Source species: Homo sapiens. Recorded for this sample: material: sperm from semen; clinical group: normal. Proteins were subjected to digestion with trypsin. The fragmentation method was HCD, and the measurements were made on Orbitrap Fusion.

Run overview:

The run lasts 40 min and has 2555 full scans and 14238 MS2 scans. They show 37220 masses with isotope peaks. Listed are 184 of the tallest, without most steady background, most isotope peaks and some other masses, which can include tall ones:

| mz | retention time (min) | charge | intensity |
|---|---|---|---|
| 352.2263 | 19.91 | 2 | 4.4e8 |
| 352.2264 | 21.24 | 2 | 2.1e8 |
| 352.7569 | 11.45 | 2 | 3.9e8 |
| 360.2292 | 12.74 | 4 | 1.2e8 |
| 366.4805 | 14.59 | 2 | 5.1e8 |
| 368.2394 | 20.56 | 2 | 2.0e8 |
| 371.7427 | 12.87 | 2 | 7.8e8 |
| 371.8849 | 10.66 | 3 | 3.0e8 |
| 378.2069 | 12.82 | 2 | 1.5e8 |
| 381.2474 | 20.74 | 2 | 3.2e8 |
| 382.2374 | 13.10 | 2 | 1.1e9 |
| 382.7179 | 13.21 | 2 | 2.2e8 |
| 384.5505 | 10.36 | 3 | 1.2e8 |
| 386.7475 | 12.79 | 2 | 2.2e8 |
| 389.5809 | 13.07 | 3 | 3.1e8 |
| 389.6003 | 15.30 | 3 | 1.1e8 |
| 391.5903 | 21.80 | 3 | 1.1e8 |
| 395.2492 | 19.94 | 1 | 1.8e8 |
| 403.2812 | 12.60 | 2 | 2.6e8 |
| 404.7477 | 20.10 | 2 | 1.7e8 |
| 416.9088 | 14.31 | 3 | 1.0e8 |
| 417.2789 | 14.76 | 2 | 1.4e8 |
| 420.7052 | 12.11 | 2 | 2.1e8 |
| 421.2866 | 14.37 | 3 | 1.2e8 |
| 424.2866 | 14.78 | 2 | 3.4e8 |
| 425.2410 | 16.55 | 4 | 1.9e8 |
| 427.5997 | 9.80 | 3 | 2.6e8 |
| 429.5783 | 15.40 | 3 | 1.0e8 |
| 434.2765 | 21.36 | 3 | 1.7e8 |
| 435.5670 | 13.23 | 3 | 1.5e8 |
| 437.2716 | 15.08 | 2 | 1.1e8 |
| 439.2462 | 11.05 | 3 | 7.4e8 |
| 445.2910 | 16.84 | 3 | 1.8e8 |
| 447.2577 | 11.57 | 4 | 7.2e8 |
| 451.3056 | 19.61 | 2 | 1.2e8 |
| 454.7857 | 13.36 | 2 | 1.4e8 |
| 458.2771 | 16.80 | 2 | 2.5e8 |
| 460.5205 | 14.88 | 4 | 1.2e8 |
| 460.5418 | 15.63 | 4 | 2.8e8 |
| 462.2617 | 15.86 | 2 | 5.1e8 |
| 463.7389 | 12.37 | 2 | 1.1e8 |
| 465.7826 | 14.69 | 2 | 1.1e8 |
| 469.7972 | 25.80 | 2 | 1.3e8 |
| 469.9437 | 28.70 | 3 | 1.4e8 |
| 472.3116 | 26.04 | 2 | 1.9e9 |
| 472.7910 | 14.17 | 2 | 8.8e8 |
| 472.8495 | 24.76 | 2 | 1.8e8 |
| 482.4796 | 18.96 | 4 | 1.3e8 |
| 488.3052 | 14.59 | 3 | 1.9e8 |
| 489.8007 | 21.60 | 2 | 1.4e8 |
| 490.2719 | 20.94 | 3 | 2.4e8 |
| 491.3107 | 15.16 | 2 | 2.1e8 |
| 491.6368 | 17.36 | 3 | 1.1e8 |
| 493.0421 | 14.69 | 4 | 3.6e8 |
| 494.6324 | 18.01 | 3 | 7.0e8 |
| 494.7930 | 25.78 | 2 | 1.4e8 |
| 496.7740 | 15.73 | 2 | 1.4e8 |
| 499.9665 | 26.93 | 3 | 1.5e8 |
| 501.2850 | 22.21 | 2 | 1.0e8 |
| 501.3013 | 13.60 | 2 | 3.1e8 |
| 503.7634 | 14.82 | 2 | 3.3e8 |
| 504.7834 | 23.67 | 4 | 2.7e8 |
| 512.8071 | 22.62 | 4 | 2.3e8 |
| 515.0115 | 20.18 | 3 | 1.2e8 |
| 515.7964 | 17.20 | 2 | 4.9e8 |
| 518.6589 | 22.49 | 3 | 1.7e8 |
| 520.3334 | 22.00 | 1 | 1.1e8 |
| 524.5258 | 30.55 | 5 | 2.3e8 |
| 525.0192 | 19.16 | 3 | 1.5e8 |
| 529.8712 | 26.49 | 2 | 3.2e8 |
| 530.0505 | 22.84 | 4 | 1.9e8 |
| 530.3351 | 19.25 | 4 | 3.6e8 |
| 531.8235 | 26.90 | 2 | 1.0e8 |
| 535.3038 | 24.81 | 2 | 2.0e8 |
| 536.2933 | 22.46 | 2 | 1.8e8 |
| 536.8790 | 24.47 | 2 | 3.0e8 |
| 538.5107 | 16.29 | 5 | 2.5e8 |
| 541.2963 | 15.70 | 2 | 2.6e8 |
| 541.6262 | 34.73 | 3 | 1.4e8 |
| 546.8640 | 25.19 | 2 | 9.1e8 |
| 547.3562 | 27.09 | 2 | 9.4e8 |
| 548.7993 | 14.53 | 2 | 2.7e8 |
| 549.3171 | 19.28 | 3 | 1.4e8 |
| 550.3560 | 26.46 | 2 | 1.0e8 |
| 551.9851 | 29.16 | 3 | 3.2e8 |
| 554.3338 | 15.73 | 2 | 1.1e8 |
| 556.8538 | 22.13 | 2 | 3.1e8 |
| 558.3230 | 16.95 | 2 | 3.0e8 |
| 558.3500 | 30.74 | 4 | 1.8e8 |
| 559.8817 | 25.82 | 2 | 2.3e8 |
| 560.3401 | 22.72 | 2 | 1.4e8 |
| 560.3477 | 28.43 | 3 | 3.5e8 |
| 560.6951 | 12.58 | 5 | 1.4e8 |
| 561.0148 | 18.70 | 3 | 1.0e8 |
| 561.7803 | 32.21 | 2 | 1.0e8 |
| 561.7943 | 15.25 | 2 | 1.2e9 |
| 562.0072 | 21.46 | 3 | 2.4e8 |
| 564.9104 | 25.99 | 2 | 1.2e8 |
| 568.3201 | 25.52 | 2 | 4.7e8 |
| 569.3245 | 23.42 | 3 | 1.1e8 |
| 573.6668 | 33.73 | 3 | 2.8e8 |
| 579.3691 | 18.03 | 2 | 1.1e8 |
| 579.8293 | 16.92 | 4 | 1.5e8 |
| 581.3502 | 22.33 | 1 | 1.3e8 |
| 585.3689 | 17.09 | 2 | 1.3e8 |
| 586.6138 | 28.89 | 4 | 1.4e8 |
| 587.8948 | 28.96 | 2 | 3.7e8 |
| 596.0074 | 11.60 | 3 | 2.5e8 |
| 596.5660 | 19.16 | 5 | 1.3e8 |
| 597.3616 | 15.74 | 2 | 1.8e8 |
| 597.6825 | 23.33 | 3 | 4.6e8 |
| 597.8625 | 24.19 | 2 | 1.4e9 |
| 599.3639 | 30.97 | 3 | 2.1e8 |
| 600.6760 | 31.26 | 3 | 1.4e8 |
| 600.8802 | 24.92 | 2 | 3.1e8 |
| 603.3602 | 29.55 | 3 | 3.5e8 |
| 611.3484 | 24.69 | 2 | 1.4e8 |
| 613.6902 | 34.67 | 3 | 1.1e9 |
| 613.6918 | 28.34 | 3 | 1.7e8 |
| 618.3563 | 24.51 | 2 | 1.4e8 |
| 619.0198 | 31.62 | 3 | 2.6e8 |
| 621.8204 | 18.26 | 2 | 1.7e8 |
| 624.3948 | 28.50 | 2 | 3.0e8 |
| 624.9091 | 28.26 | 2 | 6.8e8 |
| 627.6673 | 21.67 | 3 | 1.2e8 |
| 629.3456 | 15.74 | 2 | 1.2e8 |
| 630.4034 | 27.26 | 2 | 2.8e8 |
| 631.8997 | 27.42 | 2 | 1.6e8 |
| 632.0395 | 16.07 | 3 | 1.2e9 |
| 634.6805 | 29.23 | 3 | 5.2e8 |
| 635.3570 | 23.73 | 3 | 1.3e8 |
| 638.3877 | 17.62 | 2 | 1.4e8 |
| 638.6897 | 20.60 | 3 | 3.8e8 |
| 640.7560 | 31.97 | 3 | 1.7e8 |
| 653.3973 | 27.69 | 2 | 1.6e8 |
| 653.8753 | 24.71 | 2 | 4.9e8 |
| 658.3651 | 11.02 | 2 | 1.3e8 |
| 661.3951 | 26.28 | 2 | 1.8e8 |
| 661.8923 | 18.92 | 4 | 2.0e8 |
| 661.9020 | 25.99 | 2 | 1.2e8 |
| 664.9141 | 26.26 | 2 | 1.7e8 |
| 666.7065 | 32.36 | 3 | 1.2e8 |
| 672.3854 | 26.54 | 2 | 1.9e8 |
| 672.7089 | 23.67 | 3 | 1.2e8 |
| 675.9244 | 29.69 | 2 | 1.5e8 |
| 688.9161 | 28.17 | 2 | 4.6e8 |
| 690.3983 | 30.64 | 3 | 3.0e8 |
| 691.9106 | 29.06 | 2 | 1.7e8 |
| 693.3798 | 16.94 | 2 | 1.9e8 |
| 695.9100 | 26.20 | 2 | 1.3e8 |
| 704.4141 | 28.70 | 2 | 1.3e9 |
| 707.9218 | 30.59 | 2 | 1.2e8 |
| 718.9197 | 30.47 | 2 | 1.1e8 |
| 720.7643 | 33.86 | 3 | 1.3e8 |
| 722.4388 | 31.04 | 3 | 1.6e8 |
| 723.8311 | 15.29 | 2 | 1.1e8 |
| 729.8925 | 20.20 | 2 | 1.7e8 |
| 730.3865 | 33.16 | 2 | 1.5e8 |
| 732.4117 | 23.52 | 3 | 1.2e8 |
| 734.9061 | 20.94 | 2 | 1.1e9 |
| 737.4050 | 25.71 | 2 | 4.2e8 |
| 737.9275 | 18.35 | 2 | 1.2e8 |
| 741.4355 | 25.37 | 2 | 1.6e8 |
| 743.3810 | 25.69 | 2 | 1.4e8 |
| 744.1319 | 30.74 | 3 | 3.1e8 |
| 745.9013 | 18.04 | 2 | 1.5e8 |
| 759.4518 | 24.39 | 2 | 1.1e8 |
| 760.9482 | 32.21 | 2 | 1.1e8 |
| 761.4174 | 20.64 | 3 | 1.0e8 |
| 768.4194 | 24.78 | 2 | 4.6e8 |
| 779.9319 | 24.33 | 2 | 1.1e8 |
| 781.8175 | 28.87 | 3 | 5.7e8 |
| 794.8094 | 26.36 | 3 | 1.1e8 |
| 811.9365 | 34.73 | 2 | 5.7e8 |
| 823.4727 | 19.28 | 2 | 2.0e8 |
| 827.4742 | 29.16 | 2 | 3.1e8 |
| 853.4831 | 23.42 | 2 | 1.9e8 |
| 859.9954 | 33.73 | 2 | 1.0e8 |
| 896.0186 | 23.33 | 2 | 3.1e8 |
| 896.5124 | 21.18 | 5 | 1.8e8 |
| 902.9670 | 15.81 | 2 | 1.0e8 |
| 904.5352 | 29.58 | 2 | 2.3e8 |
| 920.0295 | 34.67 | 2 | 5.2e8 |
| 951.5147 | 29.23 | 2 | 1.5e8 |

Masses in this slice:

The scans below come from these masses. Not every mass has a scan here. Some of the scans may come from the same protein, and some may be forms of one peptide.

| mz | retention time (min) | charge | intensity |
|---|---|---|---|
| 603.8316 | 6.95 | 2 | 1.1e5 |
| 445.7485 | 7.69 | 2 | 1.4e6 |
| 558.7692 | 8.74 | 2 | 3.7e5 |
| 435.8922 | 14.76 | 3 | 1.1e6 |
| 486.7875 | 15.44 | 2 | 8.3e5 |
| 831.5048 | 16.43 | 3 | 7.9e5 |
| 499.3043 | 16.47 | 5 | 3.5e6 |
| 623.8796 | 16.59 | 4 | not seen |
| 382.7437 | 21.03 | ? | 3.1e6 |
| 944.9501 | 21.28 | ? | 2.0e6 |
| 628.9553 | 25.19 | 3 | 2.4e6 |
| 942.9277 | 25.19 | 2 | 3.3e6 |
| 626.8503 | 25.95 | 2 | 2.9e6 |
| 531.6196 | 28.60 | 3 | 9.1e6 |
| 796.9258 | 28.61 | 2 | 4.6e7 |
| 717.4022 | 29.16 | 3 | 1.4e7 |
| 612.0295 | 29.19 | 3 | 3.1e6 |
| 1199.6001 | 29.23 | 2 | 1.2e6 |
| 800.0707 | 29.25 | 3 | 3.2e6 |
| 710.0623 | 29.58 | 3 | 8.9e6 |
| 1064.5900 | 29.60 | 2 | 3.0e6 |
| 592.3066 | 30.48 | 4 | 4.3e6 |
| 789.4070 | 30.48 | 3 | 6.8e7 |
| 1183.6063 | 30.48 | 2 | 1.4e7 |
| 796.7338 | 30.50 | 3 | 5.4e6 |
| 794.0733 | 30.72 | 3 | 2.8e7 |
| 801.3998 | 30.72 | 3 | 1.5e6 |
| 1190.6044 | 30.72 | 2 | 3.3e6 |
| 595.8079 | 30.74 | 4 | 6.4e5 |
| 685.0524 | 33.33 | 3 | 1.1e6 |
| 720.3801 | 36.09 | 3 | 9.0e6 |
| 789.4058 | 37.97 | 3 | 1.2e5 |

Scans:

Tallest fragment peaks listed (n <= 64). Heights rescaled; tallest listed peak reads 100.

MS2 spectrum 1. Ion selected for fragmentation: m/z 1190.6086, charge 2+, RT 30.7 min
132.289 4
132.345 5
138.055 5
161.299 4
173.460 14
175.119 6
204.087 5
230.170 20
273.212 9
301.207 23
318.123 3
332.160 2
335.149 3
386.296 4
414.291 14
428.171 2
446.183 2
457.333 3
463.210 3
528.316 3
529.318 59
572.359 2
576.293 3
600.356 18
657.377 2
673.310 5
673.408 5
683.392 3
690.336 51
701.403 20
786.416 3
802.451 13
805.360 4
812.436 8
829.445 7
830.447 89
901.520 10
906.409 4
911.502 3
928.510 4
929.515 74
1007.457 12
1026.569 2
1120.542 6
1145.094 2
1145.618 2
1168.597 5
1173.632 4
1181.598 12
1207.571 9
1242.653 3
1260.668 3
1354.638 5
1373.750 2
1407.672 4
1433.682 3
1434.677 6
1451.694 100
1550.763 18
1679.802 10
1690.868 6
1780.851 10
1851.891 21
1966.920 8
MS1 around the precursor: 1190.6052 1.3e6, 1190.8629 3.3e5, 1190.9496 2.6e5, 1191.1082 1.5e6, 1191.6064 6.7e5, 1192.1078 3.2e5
Assignments:
  175.119 y1
  335.149 y2
  463.210 y3
  576.293 y4
  690.336 y5
  805.360 y6
  906.409 y7
  1007.457 y8
  1120.542 y9
  1207.571 y10
  1354.638 y11
  1451.694 y12
  1550.763 y13
  1679.802 y14
  1780.851 y15
  1851.891 y16
  1966.920 y17
  301.207 b1
  414.291 b2
  529.318 b3
  600.356 b4
  701.403 b5
  830.447 b6
  929.515 b7
  1026.569 b8
  1173.632 b9
  1260.668 b10
  1373.750 b11
  1690.868 b14
  318.123 y2-17
  446.183 y3-17
  673.310 y5-17
  1433.682 y12-18
  1434.677 y12-17
  683.392 b5-18
  812.436 b6-18
  911.502 b7-18
  1242.653 b10-18
  273.212 a1
  386.296 a2
  572.359 a4
  673.408 a5
  802.451 a6
  901.520 a7
  1181.598 p-18^2
  332.160 PFS internal
  230.170 tag ion
Call: [TMT6plex]-ALDATEVPFSITTDNLQC[Carbamidomethyl]R
Posterior probability: 0.99

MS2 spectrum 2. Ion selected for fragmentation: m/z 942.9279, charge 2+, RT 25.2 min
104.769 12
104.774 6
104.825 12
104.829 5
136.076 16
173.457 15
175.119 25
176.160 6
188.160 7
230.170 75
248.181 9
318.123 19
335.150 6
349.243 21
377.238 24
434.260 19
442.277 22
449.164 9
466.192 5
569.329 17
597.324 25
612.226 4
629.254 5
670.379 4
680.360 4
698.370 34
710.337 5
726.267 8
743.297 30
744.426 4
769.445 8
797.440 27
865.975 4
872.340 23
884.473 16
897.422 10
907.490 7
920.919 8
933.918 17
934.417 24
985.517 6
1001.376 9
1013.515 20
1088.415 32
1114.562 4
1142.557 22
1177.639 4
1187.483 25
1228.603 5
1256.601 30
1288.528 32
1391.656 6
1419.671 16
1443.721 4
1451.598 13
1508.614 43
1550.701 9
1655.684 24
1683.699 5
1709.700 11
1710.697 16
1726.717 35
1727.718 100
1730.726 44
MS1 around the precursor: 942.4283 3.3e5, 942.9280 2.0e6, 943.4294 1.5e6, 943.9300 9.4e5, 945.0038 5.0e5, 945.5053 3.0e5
Assignments:
  175.119 y1
  335.150 y2
  466.192 y3
  629.254 y4
  743.297 y5
  872.340 y6
  1001.376 y7
  1088.415 y8
  1187.483 y9
  1288.528 y10
  1451.598 y11
  1508.614 y12
  377.238 b1
  434.260 b2
  597.324 b3
  698.370 b4
  797.440 b5
  884.473 b6
  1013.515 b7
  1142.557 b8
  1256.601 b9
  1419.671 b10
  1550.701 b11
  318.123 y2-17
  449.164 y3-17
  612.226 y4-17
  726.267 y5-17
  680.360 b4-18
  349.243 a1
  569.329 a3
  670.379 a4
  769.445 a5
  985.517 a7
  1114.562 a8
  1228.603 a9
  933.918 p-18^2
  934.417 p-17^2
  136.076 Y immonium
  230.170 tag ion
Call: [TMT6plex]-FGYTVSEENYMC[Carbamidomethyl]R
Posterior probability: 0.99

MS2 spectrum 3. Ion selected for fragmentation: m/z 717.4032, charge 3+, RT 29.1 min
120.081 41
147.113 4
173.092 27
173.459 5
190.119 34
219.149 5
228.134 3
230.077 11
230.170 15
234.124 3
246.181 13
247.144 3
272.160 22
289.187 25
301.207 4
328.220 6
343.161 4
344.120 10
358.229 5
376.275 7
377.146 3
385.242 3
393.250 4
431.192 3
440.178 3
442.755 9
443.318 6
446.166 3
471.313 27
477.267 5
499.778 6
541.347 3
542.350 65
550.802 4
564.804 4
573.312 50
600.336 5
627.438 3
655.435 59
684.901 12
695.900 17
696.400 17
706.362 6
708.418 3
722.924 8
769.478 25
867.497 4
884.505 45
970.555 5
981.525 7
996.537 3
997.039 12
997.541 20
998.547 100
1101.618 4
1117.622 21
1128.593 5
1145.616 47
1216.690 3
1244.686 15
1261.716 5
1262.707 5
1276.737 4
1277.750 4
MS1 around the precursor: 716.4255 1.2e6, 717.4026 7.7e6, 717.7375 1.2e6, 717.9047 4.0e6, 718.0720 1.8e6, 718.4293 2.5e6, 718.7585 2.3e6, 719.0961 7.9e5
Assignments: -
Call: no reliable match

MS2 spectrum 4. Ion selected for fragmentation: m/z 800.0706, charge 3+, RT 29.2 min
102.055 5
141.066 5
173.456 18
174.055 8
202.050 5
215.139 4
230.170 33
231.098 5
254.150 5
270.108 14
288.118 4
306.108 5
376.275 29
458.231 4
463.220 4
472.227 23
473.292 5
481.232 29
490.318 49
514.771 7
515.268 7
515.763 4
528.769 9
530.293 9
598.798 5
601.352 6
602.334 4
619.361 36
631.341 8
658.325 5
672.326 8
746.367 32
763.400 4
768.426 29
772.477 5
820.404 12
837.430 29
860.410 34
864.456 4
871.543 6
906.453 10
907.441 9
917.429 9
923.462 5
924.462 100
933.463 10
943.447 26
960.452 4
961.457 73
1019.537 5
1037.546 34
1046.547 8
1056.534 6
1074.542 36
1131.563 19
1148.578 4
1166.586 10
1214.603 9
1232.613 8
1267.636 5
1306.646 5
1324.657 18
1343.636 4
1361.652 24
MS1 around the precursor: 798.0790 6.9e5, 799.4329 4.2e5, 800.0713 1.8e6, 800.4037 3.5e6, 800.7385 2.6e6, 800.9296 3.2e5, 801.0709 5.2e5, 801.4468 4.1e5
Assignments:
  376.275 y1
  490.318 y2
  619.361 y3
  837.430 y4
  924.462 y5
  1037.546 y6
  1166.586 y7
  1267.636 y8
  1324.657 y9
  530.293 b2
  631.341 b3
  746.367 b4
  860.410 b5
  961.457 b6
  1074.542 b7
  1131.563 b8
  1232.613 b9
  1361.652 b10
  473.292 y2-17
  601.352 y3-18
  602.334 y3-17
  820.404 y4-17
  906.453 y5-18
  907.441 y5-17
  1019.537 y6-18
  1148.578 y7-18
  1306.646 y9-18
  943.447 b6-18
  1056.534 b7-18
  1214.603 b9-18
  1343.636 b10-18
  933.463 a6
  1046.547 a7
  215.139 TL internal
  231.098 TE internal
  270.108 GTE-18 internal
  288.118 GTE internal
  306.108 SW[Dioxidation] internal
  102.055 E immonium
  230.170 tag ion
Call: [TMT6plex]-WNTDNTLGTEISW[Dioxidation]ENK[TMT6plex]
Posterior probability: 0.90

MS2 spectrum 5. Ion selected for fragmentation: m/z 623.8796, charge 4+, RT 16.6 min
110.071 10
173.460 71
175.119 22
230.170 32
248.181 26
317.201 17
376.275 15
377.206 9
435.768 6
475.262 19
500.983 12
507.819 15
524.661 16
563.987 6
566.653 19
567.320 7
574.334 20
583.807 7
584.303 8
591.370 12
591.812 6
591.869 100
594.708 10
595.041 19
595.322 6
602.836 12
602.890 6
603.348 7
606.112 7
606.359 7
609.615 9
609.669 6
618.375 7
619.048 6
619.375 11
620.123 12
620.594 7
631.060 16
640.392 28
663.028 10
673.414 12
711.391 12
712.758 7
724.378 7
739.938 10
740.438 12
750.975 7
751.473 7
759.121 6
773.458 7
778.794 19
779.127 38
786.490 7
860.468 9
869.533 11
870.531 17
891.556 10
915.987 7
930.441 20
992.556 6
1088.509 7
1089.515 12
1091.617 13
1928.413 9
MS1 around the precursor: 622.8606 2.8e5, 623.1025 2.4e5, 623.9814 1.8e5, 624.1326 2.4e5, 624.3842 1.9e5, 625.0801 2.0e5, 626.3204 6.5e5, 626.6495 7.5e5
Assignments:
  175.119 y1
  475.262 y4
  574.334 y5
  711.391 y6
  992.556 y9
  739.938 y11^2
  507.819 b5^2
  750.975 b7^2
  500.983 b7^3
  786.490 b8^2
  524.661 b8^3
  891.556 b10^2
  594.708 b10^3
  640.392 b11^3
  673.414 b12^3
  773.458 b15^3
  619.375 p-18^4
  110.071 H immonium
  230.170 tag ion
  595.041 b10^3 iso1
  740.438 y11^2 iso1
  751.473 b7^2 iso1
Call: [TMT6plex]-QAIK[TMT6plex]DK[TMT6plex]EAPLHVAQTR
Posterior probability: 0.90

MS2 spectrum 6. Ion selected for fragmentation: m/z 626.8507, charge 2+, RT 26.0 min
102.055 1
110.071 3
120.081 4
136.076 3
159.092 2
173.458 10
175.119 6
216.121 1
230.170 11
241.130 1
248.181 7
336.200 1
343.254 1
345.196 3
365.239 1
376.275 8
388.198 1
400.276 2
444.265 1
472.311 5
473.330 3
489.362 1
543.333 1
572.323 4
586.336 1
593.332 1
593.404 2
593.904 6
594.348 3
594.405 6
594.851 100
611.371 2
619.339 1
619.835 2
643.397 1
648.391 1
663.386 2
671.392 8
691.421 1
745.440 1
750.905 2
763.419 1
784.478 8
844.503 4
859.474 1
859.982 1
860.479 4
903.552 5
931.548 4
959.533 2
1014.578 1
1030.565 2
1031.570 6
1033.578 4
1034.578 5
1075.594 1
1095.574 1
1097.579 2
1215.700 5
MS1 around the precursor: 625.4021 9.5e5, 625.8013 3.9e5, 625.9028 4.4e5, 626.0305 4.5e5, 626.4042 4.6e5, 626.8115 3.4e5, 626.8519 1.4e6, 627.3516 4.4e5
Assignments:
  175.119 y1
  345.196 b1
  444.265 b2
  572.323 b3
  671.392 b4
  784.478 b5
  931.548 b6
  745.440 y6-64
  844.503 y7-64
  1014.578 b7-64
  643.397 a4
  903.552 a6
  594.851 p-64^2
  120.081 F immonium
  230.170 tag ion
Call: [TMT6plex]-DVQVLFM[Oxidation]R
Posterior probability: 0.90

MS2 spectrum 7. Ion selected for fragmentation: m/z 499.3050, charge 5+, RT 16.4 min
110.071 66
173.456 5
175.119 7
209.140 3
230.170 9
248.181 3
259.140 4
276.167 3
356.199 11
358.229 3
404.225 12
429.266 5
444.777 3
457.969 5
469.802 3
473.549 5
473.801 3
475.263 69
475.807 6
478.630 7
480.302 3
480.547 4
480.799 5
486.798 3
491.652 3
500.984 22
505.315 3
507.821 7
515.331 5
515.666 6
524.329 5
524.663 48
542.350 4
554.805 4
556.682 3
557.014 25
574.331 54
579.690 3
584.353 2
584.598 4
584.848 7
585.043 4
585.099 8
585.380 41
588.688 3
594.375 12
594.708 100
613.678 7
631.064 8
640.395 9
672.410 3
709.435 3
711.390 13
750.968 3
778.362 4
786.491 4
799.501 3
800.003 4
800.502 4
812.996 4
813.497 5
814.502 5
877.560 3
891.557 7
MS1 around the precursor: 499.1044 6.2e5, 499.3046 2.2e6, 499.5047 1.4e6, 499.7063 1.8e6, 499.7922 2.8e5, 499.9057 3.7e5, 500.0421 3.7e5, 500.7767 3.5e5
The same neutral mass as scan 5, at another charge and at about the same time. Recurring here: scan 5's b8^3, b10^2, b10^3, b11^3, y1, y4, y5 and y6.
Assignments:
  175.119 y1
  276.167 y2
  404.225 y3
  475.263 y4
  574.331 y5
  711.390 y6
  356.199 y6^2
  358.229 b1
  429.266 b2
  542.350 b3
  507.821 b5^2
  457.969 b6^3
  750.968 b7^2
  500.984 b7^3
  786.491 b8^2
  524.663 b8^3
  557.014 b9^3
  891.557 b10^2
  594.708 b10^3
  640.395 b11^3
  259.140 y2-17
  110.071 H immonium
  230.170 tag ion
Call: [TMT6plex]-QAIK[TMT6plex]DK[TMT6plex]EAPLHVAQTR
Posterior probability: 0.99

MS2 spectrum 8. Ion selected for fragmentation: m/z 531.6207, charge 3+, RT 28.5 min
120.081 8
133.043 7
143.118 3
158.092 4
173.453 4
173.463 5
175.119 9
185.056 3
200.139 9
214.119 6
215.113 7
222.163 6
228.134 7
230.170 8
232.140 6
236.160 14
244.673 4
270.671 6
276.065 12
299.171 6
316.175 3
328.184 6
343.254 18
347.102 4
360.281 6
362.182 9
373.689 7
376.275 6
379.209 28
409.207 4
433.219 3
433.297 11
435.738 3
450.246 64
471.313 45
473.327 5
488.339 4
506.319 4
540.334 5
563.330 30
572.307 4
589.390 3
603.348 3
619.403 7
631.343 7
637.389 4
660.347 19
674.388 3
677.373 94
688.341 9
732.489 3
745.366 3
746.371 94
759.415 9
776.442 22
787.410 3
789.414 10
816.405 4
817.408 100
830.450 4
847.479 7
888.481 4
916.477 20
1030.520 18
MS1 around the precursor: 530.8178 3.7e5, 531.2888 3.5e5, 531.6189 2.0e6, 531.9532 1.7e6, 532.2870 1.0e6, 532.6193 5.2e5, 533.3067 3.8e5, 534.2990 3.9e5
Assignments:
  175.119 y1
  232.140 y2
  379.209 y3
  450.246 y4
  563.330 y5
  677.373 y6
  776.442 y7
  847.479 y8
  343.254 b1
  471.313 b2
  631.343 b3
  746.371 b4
  817.408 b5
  916.477 b6
  1030.520 b7
  158.092 y1-17
  215.113 y2-17
  362.182 y3-17
  433.219 y4-17
  660.347 y6-17
  759.415 y7-17
  830.450 y8-17
  603.348 a3
  789.414 a5
  888.481 a6
  200.139 NL-28 internal
  214.119 VN internal
  228.134 NL internal
  276.065 C[Carbamidomethyl]D internal
  299.171 NLA internal
  347.102 C[Carbamidomethyl]DA internal
  120.081 F immonium
  133.043 C(cam) immonium
  230.170 tag ion
Call: [TMT6plex]-LQC[Carbamidomethyl]DAVNLAFGR
Posterior probability: 0.99

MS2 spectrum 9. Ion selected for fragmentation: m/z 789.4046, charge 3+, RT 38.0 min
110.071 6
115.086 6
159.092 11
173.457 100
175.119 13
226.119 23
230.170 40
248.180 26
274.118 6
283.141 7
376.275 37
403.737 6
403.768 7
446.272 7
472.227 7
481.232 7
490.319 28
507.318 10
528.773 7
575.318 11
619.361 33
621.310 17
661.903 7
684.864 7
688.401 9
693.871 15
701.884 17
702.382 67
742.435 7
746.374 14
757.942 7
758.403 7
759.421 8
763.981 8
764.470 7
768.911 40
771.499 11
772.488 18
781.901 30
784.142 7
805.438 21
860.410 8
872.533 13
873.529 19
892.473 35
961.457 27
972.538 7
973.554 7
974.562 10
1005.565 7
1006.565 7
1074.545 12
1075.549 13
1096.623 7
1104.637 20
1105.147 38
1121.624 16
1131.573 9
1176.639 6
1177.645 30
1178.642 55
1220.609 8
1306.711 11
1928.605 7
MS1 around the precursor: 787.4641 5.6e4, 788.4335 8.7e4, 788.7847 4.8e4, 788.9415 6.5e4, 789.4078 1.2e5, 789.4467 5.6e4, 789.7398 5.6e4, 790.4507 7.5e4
Compared with scan 4, this peptide measures about 32.00 Da lighter. Recurring here: that scan's b4, b5, b6, b7, b8, y1, y2 and y3. Shifted by that mass: that scan's y4 to 805.438, y5 to 892.473, y6 to 1005.565.
Assignments:
  376.275 y1
  490.319 y2
  619.361 y3
  805.438 y4
  892.473 y5
  1005.565 y6
  746.374 b4
  860.410 b5
  961.457 b6
  1074.545 b7
  1131.573 b8
  159.092 W immonium
  230.170 tag ion
  1006.565 y6 iso1
  1075.549 b7 iso1
Call: [TMT6plex]-WNTDNTLGTEISWENK[TMT6plex]
Posterior probability: 0.99

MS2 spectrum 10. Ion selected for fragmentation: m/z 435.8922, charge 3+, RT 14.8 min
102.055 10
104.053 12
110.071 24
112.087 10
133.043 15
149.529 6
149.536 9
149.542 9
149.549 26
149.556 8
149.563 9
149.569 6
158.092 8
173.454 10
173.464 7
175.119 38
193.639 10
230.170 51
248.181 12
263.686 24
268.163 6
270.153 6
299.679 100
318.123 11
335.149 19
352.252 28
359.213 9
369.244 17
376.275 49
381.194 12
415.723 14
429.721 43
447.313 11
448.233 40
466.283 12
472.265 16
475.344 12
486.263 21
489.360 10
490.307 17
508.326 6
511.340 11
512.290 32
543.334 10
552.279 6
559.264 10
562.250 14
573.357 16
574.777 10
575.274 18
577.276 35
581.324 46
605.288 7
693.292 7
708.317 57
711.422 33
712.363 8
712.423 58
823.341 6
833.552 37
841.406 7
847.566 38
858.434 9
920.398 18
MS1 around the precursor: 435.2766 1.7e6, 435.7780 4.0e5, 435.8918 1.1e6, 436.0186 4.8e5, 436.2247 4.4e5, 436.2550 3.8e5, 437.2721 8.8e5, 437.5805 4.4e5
Assignments:
  175.119 y1
  335.149 y2
  448.233 y3
  577.276 y4
  708.317 y5
  823.341 y6
  920.398 y7
  193.639 b1^2
  299.679 b3^2
  858.434 b5
  429.721 b5^2
  486.263 b6^2
  158.092 y1-17
  318.123 y2-17
  559.264 y4-18
  581.324 b3-17
  712.363 b4-17
  841.406 b5-17
  102.055 E immonium
  104.053 M immonium
  112.087 R-17 immonium
  133.043 C(cam) immonium
  230.170 tag ion
Call: [TMT6plex]-RPN[Deamidated]MELC[Carbamidomethyl]R
Posterior probability: 0.99

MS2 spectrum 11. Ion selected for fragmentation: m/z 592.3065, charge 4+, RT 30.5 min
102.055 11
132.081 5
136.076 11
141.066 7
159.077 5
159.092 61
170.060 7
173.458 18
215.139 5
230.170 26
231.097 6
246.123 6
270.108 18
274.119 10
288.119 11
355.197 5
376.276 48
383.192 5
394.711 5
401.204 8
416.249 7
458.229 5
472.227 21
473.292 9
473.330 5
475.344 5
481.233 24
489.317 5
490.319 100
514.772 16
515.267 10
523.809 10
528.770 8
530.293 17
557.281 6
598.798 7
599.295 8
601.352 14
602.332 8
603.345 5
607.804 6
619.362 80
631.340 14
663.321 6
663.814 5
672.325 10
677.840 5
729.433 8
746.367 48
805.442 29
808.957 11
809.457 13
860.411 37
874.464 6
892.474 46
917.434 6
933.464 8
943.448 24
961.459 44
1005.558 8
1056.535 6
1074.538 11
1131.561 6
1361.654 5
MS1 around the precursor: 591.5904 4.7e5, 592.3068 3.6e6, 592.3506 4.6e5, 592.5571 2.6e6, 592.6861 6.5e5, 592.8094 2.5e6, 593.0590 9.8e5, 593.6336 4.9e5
The same neutral mass as scan 9, in a different charge state, but 7 min earlier. Recurring here: scan 9's b7, b8, y1, y2, y3, y4, y5 and y6.
Assignments:
  376.276 y1
  490.319 y2
  619.362 y3
  805.442 y4
  892.474 y5
  1005.558 y6
  416.249 b1
  530.293 b2
  631.340 b3
  746.367 b4
  860.411 b5
  961.459 b6
  1074.538 b7
  1131.561 b8
  1361.654 b10
  473.292 y2-17
  601.352 y3-18
  602.332 y3-17
  394.711 y4-17^2
  874.464 y5-18
  943.448 b6-18
  1056.535 b7-18
  603.345 a3
  933.464 a6
  141.066 GT-18 internal
  159.077 GT internal
  215.139 TL internal
  231.097 TE internal
  246.123 SW-28 internal
  270.108 GTE-18 internal
  274.119 SW internal
  288.119 GTE internal
  401.204 LGTE internal
  102.055 E immonium
  159.092 W immonium
  230.170 tag ion
Call: [TMT6plex]-WNTDNTLGTEISWENK[TMT6plex]
Posterior probability: 0.99

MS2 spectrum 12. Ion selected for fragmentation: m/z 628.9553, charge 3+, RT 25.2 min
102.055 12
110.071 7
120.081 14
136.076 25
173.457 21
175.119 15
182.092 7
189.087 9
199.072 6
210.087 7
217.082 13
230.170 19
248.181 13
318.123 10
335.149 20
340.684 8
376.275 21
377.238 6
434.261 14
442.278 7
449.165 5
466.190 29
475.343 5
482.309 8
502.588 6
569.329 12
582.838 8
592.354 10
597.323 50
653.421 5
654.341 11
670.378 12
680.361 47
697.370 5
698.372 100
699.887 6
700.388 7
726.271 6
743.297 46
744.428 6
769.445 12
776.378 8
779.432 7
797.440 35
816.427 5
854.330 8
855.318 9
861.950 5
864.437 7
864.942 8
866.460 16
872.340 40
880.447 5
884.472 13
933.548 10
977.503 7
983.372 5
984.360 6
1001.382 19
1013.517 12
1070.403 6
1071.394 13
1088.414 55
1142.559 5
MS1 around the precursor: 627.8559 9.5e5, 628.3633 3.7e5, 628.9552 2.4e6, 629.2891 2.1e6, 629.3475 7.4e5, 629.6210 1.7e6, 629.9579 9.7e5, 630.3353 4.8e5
Same neutral mass as scan 2, in a different charge state and at about the same time. Recurring here: scan 2's b8, y1, y2, y3, y5, y6, y7 and y8.
Assignments:
  175.119 y1
  335.149 y2
  466.190 y3
  743.297 y5
  872.340 y6
  1001.382 y7
  1088.414 y8
  377.238 b1
  434.261 b2
  597.323 b3
  698.372 b4
  797.440 b5
  884.472 b6
  1013.517 b7
  1142.559 b8
  318.123 y2-17
  449.165 y3-17
  726.271 y5-17
  854.330 y6-18
  855.318 y6-17
  983.372 y7-18
  984.360 y7-17
  1070.403 y8-18
  1071.394 y8-17
  680.361 b4-18
  779.432 b5-18
  866.460 b6-18
  569.329 a3
  670.378 a4
  769.445 a5
  189.087 SE-28 internal
  199.072 SE-18 internal
  217.082 SE internal
  102.055 E immonium
  120.081 F immonium
  136.076 Y immonium
  230.170 tag ion
Call: [TMT6plex]-FGYTVSEENYMC[Carbamidomethyl]R
Posterior probability: 0.99

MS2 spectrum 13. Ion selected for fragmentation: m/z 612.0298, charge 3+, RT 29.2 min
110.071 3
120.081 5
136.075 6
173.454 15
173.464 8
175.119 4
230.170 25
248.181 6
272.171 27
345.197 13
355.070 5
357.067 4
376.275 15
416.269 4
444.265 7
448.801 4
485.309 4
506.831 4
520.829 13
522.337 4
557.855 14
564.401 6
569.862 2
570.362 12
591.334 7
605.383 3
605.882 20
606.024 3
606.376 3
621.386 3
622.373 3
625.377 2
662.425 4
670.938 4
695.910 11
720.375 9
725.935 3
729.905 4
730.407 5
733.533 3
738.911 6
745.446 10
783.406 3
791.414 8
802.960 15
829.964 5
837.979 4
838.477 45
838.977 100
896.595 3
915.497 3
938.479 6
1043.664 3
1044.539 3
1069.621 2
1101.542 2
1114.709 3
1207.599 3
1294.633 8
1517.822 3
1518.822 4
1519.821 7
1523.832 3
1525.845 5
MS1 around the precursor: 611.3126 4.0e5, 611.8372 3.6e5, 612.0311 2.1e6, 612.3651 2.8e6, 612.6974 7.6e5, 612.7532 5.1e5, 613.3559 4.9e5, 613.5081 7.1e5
Assignments:
  376.275 y1
  733.533 y2
  896.595 y3
  448.801 y3^2
  1043.664 y4
  522.337 y4^2
  1114.709 y5
  557.855 y5^2
  622.373 y6^2
  695.910 y7^2
  745.446 y8^2
  345.197 b1
  444.265 b2
  591.334 b3
  720.375 b4
  791.414 b5
  938.479 b6
  1101.542 b7
  729.905 b8^2
  416.269 a2
  606.024 p-18^3
  120.081 F immonium
  136.075 Y immonium
  230.170 tag ion
  730.407 b8^2 iso1
Call: [TMT6plex]-DVFEAFYK[TMT6plex]K[TMT6plex]
Posterior probability: 0.99

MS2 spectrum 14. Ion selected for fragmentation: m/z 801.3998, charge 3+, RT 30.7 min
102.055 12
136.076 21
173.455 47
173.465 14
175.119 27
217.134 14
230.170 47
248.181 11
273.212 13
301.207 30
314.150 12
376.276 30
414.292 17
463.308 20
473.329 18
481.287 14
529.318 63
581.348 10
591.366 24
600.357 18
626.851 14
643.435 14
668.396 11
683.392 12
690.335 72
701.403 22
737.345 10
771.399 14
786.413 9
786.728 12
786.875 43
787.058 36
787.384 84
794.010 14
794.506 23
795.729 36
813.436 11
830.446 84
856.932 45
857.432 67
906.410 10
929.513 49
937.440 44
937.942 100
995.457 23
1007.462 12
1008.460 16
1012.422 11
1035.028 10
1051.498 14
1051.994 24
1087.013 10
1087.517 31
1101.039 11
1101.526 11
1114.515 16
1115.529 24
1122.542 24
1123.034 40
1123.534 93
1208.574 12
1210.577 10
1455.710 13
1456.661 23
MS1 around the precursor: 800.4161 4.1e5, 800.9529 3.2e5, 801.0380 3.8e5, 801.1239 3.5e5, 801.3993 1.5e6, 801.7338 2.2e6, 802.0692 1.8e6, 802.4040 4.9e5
Assignments: -
Call: no peptide assigned

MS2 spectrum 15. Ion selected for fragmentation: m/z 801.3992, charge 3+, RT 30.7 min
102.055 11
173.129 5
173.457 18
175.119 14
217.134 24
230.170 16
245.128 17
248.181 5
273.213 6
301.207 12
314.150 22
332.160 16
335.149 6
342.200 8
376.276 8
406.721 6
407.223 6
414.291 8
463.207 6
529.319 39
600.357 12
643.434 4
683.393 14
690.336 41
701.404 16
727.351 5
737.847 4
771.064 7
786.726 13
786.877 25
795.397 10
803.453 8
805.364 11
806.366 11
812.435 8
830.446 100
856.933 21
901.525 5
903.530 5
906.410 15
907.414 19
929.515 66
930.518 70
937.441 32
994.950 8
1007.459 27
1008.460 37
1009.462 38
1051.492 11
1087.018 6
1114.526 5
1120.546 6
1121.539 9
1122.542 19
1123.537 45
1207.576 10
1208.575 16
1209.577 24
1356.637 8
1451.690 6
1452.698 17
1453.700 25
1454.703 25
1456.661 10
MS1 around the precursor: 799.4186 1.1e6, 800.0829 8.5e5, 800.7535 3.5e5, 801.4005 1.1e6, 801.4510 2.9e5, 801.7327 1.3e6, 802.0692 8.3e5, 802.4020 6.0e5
Assignments: -
Call: unknown

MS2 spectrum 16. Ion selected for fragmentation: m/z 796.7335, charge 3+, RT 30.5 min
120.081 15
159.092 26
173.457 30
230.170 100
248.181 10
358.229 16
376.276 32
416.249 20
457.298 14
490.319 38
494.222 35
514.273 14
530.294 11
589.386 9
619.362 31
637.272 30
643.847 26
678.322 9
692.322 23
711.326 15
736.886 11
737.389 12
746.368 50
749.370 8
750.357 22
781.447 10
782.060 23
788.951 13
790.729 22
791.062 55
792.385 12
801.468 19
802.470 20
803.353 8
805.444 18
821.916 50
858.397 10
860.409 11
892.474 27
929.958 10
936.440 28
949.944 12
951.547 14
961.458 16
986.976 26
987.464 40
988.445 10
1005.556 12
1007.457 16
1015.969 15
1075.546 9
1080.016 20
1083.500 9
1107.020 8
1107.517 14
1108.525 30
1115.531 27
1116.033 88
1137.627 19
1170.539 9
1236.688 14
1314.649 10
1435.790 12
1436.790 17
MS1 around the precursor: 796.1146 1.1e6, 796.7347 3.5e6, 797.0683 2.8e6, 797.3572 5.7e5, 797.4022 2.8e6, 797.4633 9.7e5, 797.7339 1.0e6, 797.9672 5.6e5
Against scan 11, the neutral mass is about 21.98 Da heavier. Shared peaks include scan 11's b5, b6, y1, y2, y3, y4, y5 and y6.
Assignments:
  376.276 y1
  490.319 y2
  619.362 y3
  805.444 y4
  892.474 y5
  1005.556 y6
  1314.649 y9
  821.916 y12^2
  929.958 y14^2
  986.976 y15^2
  416.249 b1
  530.294 b2
  746.368 b4
  860.409 b5
  961.458 b6
  790.729 p-18^3
  791.062 p-17^3
  159.092 W immonium
  230.170 tag ion
Call: [TMT6plex]-WNTDNTLGTEISWENK[TMT6plex] plus a sodium ion in place of a proton (+21.982 Da), site not determined
Posterior probability: 0.90

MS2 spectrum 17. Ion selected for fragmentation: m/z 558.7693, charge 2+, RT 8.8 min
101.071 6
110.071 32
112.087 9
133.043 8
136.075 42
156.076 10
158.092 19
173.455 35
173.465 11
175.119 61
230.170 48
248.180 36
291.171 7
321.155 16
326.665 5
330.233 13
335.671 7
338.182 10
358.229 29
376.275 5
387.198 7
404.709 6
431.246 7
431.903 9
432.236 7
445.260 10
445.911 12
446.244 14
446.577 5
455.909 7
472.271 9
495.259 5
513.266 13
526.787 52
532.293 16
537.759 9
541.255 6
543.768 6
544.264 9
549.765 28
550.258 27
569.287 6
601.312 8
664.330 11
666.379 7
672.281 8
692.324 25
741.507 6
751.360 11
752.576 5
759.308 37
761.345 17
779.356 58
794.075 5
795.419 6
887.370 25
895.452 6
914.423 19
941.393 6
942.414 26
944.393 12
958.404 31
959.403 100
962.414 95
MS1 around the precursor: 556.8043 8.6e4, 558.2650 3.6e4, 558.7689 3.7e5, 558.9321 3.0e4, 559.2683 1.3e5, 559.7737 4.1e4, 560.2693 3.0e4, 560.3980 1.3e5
Assignments:
  175.119 y1
  338.182 y2
  672.281 y5
  759.308 y6
  358.229 b1
  445.260 b2
  532.293 b3
  692.324 b4
  779.356 b5
  942.414 b6
  158.092 y1-17
  321.155 y2-17
  761.345 b5-18
  330.233 a1
  664.330 a4
  751.360 a5
  914.423 a6
  549.765 p-18^2
  550.258 p-17^2
  101.071 Q immonium
  112.087 R-17 immonium
  133.043 C(cam) immonium
  136.075 Y immonium
  230.170 tag ion
Call: [TMT6plex]-QSSC[Carbamidomethyl]SYR
Posterior probability: 0.99

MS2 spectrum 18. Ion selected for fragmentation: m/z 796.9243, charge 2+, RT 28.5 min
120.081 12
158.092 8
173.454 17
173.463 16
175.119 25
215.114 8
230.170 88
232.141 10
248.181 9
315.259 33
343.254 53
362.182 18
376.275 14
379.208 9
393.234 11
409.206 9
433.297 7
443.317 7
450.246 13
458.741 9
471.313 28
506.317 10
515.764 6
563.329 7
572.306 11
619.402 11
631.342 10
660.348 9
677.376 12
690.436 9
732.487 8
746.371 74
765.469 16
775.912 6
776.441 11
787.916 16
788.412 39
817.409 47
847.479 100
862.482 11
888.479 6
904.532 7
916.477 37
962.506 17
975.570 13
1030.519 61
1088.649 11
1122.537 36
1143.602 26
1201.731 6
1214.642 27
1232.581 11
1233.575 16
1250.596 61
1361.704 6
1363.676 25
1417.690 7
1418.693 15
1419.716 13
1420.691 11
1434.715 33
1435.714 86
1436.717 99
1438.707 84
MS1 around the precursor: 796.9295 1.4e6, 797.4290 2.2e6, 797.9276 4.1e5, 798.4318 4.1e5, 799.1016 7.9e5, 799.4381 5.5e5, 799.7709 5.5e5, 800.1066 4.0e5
The same neutral mass as scan 8, at another charge and at about the same time. Shared peaks include that scan's y1, y2, y3, y4, y5, y6, y7 and y8.
Assignments:
  175.119 y1
  232.141 y2
  379.208 y3
  450.246 y4
  563.329 y5
  677.376 y6
  776.441 y7
  847.479 y8
  962.506 y9
  1122.537 y10
  1250.596 y11
  343.254 b1
  471.313 b2
  631.342 b3
  746.371 b4
  817.409 b5
  916.477 b6
  1030.519 b7
  1143.602 b8
  1214.642 b9
  1361.704 b10
  158.092 y1-17
  215.114 y2-17
  362.182 y3-17
  660.348 y6-17
  1232.581 y11-18
  1233.575 y11-17
  315.259 a1
  443.317 a2
  888.479 a6
  787.916 p-18^2
  788.412 p-17^2
  120.081 F immonium
  230.170 tag ion
Call: [TMT6plex]-LQC[Carbamidomethyl]DAVNLAFGR
Posterior probability: 0.99

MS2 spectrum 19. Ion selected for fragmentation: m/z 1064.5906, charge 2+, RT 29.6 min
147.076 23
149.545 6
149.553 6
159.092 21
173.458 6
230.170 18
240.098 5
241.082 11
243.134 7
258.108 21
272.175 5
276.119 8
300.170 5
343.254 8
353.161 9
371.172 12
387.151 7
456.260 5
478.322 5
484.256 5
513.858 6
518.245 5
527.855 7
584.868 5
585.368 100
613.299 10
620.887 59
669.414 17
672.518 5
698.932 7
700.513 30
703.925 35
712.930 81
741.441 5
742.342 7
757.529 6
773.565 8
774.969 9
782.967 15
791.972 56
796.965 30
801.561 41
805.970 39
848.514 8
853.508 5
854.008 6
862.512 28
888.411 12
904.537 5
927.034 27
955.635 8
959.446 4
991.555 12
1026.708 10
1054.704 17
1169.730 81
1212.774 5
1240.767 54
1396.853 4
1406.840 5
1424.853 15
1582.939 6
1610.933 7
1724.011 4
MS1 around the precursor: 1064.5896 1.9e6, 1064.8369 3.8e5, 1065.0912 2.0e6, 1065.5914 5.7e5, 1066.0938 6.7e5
Assignments:
  147.076 y1
  276.119 y2
  518.245 y4
  888.411 y7
  959.446 y8
  343.254 b1
  700.513 b2
  801.561 b3
  955.635 b5
  1054.704 b6
  1169.730 b7
  585.368 b7^2
  1240.767 b8
  620.887 b8^2
  669.414 b9^2
  1424.853 b10
  712.930 b10^2
  1610.933 b11
  805.970 b11^2
  1724.011 b12
  862.512 b12^2
  927.034 b13^2
  991.555 b14^2
  258.108 y2-18
  387.151 y3-18
  1406.840 b10-18
  703.925 b10-18^2
  796.965 b11-18^2
  853.508 b12-18^2
  672.518 a2
  773.565 a3
  1026.708 a6
  1212.774 a8
  1396.853 a10
  1582.939 a11
  243.134 LE internal
  272.175 WL-28 internal
  300.170 WL internal
  353.161 PSW-18 internal
  371.172 PSW internal
  484.256 PSWL internal
  613.299 PSWLE internal
  742.342 PSWLEE internal
  159.092 W immonium
  230.170 tag ion
  854.008 b12-18^2 iso1
Call: [TMT6plex]-LK[TMT6plex]TPGVDAPSWLEEQ
Posterior probability: 0.99

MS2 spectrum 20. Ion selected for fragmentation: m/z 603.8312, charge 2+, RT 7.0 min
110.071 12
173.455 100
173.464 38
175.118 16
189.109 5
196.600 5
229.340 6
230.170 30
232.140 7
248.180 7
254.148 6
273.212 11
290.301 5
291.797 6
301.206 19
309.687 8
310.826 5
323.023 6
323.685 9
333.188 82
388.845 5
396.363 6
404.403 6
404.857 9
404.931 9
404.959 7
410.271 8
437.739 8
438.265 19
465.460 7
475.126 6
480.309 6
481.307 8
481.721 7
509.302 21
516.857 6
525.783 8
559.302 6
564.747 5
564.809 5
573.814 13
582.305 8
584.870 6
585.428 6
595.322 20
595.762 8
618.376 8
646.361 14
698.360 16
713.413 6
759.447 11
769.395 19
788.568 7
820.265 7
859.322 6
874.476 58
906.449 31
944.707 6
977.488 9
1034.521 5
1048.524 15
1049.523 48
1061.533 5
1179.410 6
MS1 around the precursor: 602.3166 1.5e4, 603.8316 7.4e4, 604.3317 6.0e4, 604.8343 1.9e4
Assignments:
  175.118 y1
  232.140 y2
  333.188 y3
  698.360 y6
  769.395 y7
  906.449 y8
  301.206 b1
  438.265 b2
  509.302 b3
  646.361 b4
  323.685 b4^2
  759.447 b5
  874.476 b6
  437.739 b6^2
  273.212 a1
  410.271 a2
  481.307 a3
  595.322 p-17^2
  110.071 H immonium
  230.170 tag ion
Call: [TMT6plex]-AHAHLDTGR
Posterior probability: 0.99

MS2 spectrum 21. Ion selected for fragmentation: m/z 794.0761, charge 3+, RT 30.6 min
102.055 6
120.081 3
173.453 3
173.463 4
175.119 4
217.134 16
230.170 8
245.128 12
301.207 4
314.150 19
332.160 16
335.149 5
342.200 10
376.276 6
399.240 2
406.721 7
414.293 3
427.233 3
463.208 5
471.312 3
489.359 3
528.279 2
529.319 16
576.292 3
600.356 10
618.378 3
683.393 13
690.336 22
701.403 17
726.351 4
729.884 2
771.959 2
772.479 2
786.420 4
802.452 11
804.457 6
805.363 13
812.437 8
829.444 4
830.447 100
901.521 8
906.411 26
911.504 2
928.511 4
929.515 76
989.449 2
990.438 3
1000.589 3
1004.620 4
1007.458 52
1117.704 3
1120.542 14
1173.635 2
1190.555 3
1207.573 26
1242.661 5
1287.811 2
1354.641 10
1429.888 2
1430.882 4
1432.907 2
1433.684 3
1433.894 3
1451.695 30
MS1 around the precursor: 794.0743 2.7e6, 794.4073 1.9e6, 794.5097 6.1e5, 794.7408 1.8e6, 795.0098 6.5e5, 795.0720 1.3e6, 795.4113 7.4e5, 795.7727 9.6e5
The same neutral mass as scan 1, at another charge and at about the same time. The peaks in common include scan 1's y5, y6, y7, y8, y9, y10, y11 and y12.
Assignments:
  175.119 y1
  335.149 y2
  463.208 y3
  576.292 y4
  690.336 y5
  805.363 y6
  906.411 y7
  1007.458 y8
  1120.542 y9
  1207.573 y10
  1354.641 y11
  1451.695 y12
  726.351 y12^2
  301.207 b1
  414.293 b2
  529.319 b3
  600.356 b4
  701.403 b5
  830.447 b6
  929.515 b7
  1173.635 b9
  989.449 y8-18
  990.438 y8-17
  1190.555 y10-17
  1433.684 y12-18
  683.393 b5-18
  812.437 b6-18
  911.504 b7-18
  1242.661 b10-18
  802.452 a6
  901.521 a7
  217.134 PF-28 internal
  245.128 PF internal
  314.150 PFS-18 internal
  332.160 PFS internal
  102.055 E immonium
  120.081 F immonium
  230.170 tag ion
Call: [TMT6plex]-ALDATEVPFSITTDNLQC[Carbamidomethyl]R
Posterior probability: 0.99

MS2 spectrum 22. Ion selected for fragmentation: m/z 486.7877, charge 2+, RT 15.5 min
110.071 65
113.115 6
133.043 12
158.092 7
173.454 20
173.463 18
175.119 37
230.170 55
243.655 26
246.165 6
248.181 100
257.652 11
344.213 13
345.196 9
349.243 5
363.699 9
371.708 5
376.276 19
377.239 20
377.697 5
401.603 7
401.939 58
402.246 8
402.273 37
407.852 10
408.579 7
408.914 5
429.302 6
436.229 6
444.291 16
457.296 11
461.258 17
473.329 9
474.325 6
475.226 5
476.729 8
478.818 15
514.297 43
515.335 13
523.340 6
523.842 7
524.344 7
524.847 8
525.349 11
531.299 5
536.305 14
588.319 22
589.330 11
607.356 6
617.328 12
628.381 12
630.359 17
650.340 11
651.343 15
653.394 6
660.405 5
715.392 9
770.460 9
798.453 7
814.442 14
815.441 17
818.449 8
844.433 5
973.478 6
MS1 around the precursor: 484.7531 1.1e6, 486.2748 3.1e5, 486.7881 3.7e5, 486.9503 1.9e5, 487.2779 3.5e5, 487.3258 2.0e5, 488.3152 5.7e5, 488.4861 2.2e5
Assignments:
  175.119 y1
  628.381 y6
  345.196 b1
  531.299 b3
  588.319 b4
  798.453 b6
  158.092 y1-17
  770.460 a6
  230.170 tag ion
Call: [TMT6plex]-DVSGPLR
Posterior probability: 0.85
Lower-ranked matches: anything else 0.15

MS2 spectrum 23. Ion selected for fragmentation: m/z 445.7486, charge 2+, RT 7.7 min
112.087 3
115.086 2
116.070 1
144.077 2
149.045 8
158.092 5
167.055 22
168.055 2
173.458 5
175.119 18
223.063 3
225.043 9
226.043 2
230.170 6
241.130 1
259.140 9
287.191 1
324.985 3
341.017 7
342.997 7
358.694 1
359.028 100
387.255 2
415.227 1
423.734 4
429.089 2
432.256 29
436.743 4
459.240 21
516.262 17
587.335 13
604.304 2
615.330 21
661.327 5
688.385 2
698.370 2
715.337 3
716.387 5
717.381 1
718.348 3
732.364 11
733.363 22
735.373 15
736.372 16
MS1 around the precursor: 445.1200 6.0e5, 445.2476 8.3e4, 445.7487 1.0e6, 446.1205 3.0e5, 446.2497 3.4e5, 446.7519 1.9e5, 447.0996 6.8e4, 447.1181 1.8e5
Assignments:
  175.119 y1
  432.256 y4
  604.304 y6
  287.191 b1
  459.240 b3
  516.262 b4
  615.330 b5
  158.092 y1-17
  259.140 y2-17
  415.227 y4-17
  698.370 b6-18
  587.335 a5
  436.743 p-18^2
  112.087 R-17 immonium
  230.170 tag ion
Call: [TMT6plex]-GGDGVTR
Posterior probability: 0.98

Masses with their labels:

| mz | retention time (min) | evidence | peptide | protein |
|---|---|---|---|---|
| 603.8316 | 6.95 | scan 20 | [TMT6plex]-AHAHLDTGR | GANAB |
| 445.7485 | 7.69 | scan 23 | [TMT6plex]-GGDGVTR | OPLAH |
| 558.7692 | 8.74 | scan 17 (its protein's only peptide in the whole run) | [TMT6plex]-QSSC[Carbamidomethyl]SYR | ERLEC1 (rests on one peptide) |
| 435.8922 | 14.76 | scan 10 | [TMT6plex]-RPN[Deamidated]MELC[Carbamidomethyl]R | TEKT4 (or a close relative) |
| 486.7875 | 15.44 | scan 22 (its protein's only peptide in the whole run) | [TMT6plex]-DVSGPLR | NHERF2 (rests on one peptide) |
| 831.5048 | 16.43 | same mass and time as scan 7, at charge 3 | [TMT6plex]-QAIK[TMT6plex]DK[TMT6plex]EAPLHVAQTR | TEKT4 |
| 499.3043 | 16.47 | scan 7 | [TMT6plex]-QAIK[TMT6plex]DK[TMT6plex]EAPLHVAQTR | TEKT4 |
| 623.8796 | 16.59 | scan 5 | [TMT6plex]-QAIK[TMT6plex]DK[TMT6plex]EAPLHVAQTR | TEKT4 |
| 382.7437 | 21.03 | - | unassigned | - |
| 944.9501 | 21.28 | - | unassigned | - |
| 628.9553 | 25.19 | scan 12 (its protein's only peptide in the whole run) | [TMT6plex]-FGYTVSEENYMC[Carbamidomethyl]R | GNPNAT1 (rests on one peptide) |
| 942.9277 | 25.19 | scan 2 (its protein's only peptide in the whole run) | [TMT6plex]-FGYTVSEENYMC[Carbamidomethyl]R | GNPNAT1 (rests on one peptide) |
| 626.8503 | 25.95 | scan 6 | [TMT6plex]-DVQVLFM[Oxidation]R | OPLAH |
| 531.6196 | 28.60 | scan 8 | [TMT6plex]-LQC[Carbamidomethyl]DAVNLAFGR | TEKT4 |
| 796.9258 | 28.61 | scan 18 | [TMT6plex]-LQC[Carbamidomethyl]DAVNLAFGR | TEKT4 |
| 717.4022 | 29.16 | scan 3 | unassigned | - |
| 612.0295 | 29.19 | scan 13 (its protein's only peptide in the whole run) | [TMT6plex]-DVFEAFYK[TMT6plex]K[TMT6plex] | CUL4A (or a close relative) (rests on one peptide) |
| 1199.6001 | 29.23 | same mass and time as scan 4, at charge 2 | [TMT6plex]-WNTDNTLGTEISW[Dioxidation]ENK[TMT6plex] | VDAC3 |
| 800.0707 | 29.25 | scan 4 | [TMT6plex]-WNTDNTLGTEISW[Dioxidation]ENK[TMT6plex] | VDAC3 |
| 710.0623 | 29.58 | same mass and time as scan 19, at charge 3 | [TMT6plex]-LK[TMT6plex]TPGVDAPSWLEEQ | ARFIP1 |
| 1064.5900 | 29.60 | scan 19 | [TMT6plex]-LK[TMT6plex]TPGVDAPSWLEEQ | ARFIP1 |
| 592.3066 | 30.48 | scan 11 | [TMT6plex]-WNTDNTLGTEISWENK[TMT6plex] | VDAC3 |
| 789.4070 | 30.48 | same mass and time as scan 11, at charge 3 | [TMT6plex]-WNTDNTLGTEISWENK[TMT6plex] | VDAC3 |
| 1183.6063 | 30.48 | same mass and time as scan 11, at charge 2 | [TMT6plex]-WNTDNTLGTEISWENK[TMT6plex] | VDAC3 |
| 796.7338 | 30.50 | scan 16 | [TMT6plex]-WNTDNTLGTEISWENK[TMT6plex], carrying a sodium ion in place of a proton (+21.982 Da) at an undetermined site | VDAC3 |
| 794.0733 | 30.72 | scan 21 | [TMT6plex]-ALDATEVPFSITTDNLQC[Carbamidomethyl]R | TEKT4 |
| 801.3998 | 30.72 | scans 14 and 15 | unassigned | - |
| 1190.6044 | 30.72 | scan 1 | [TMT6plex]-ALDATEVPFSITTDNLQC[Carbamidomethyl]R | TEKT4 |
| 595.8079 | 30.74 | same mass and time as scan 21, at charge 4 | [TMT6plex]-ALDATEVPFSITTDNLQC[Carbamidomethyl]R | TEKT4 |
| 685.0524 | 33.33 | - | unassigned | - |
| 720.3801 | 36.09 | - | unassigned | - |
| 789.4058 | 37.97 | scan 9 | [TMT6plex]-WNTDNTLGTEISWENK[TMT6plex] | VDAC3 |

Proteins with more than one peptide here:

- Scans 1, 5, 7, 8, 10, 18 and 21: 4 peptides of Tektin-4 (TEKT4, Q8WW24). These scans cover residues 129-147, 283-294, 329-344 and 351-358 of its 435 residues. 1 of the peptides could also come from a close relative.
- Scans 6 and 23: 2 peptides of 5-oxoprolinase (OPLAH, O14841). These scans cover residues 262-269 and 1176-1182 of its 1288 residues.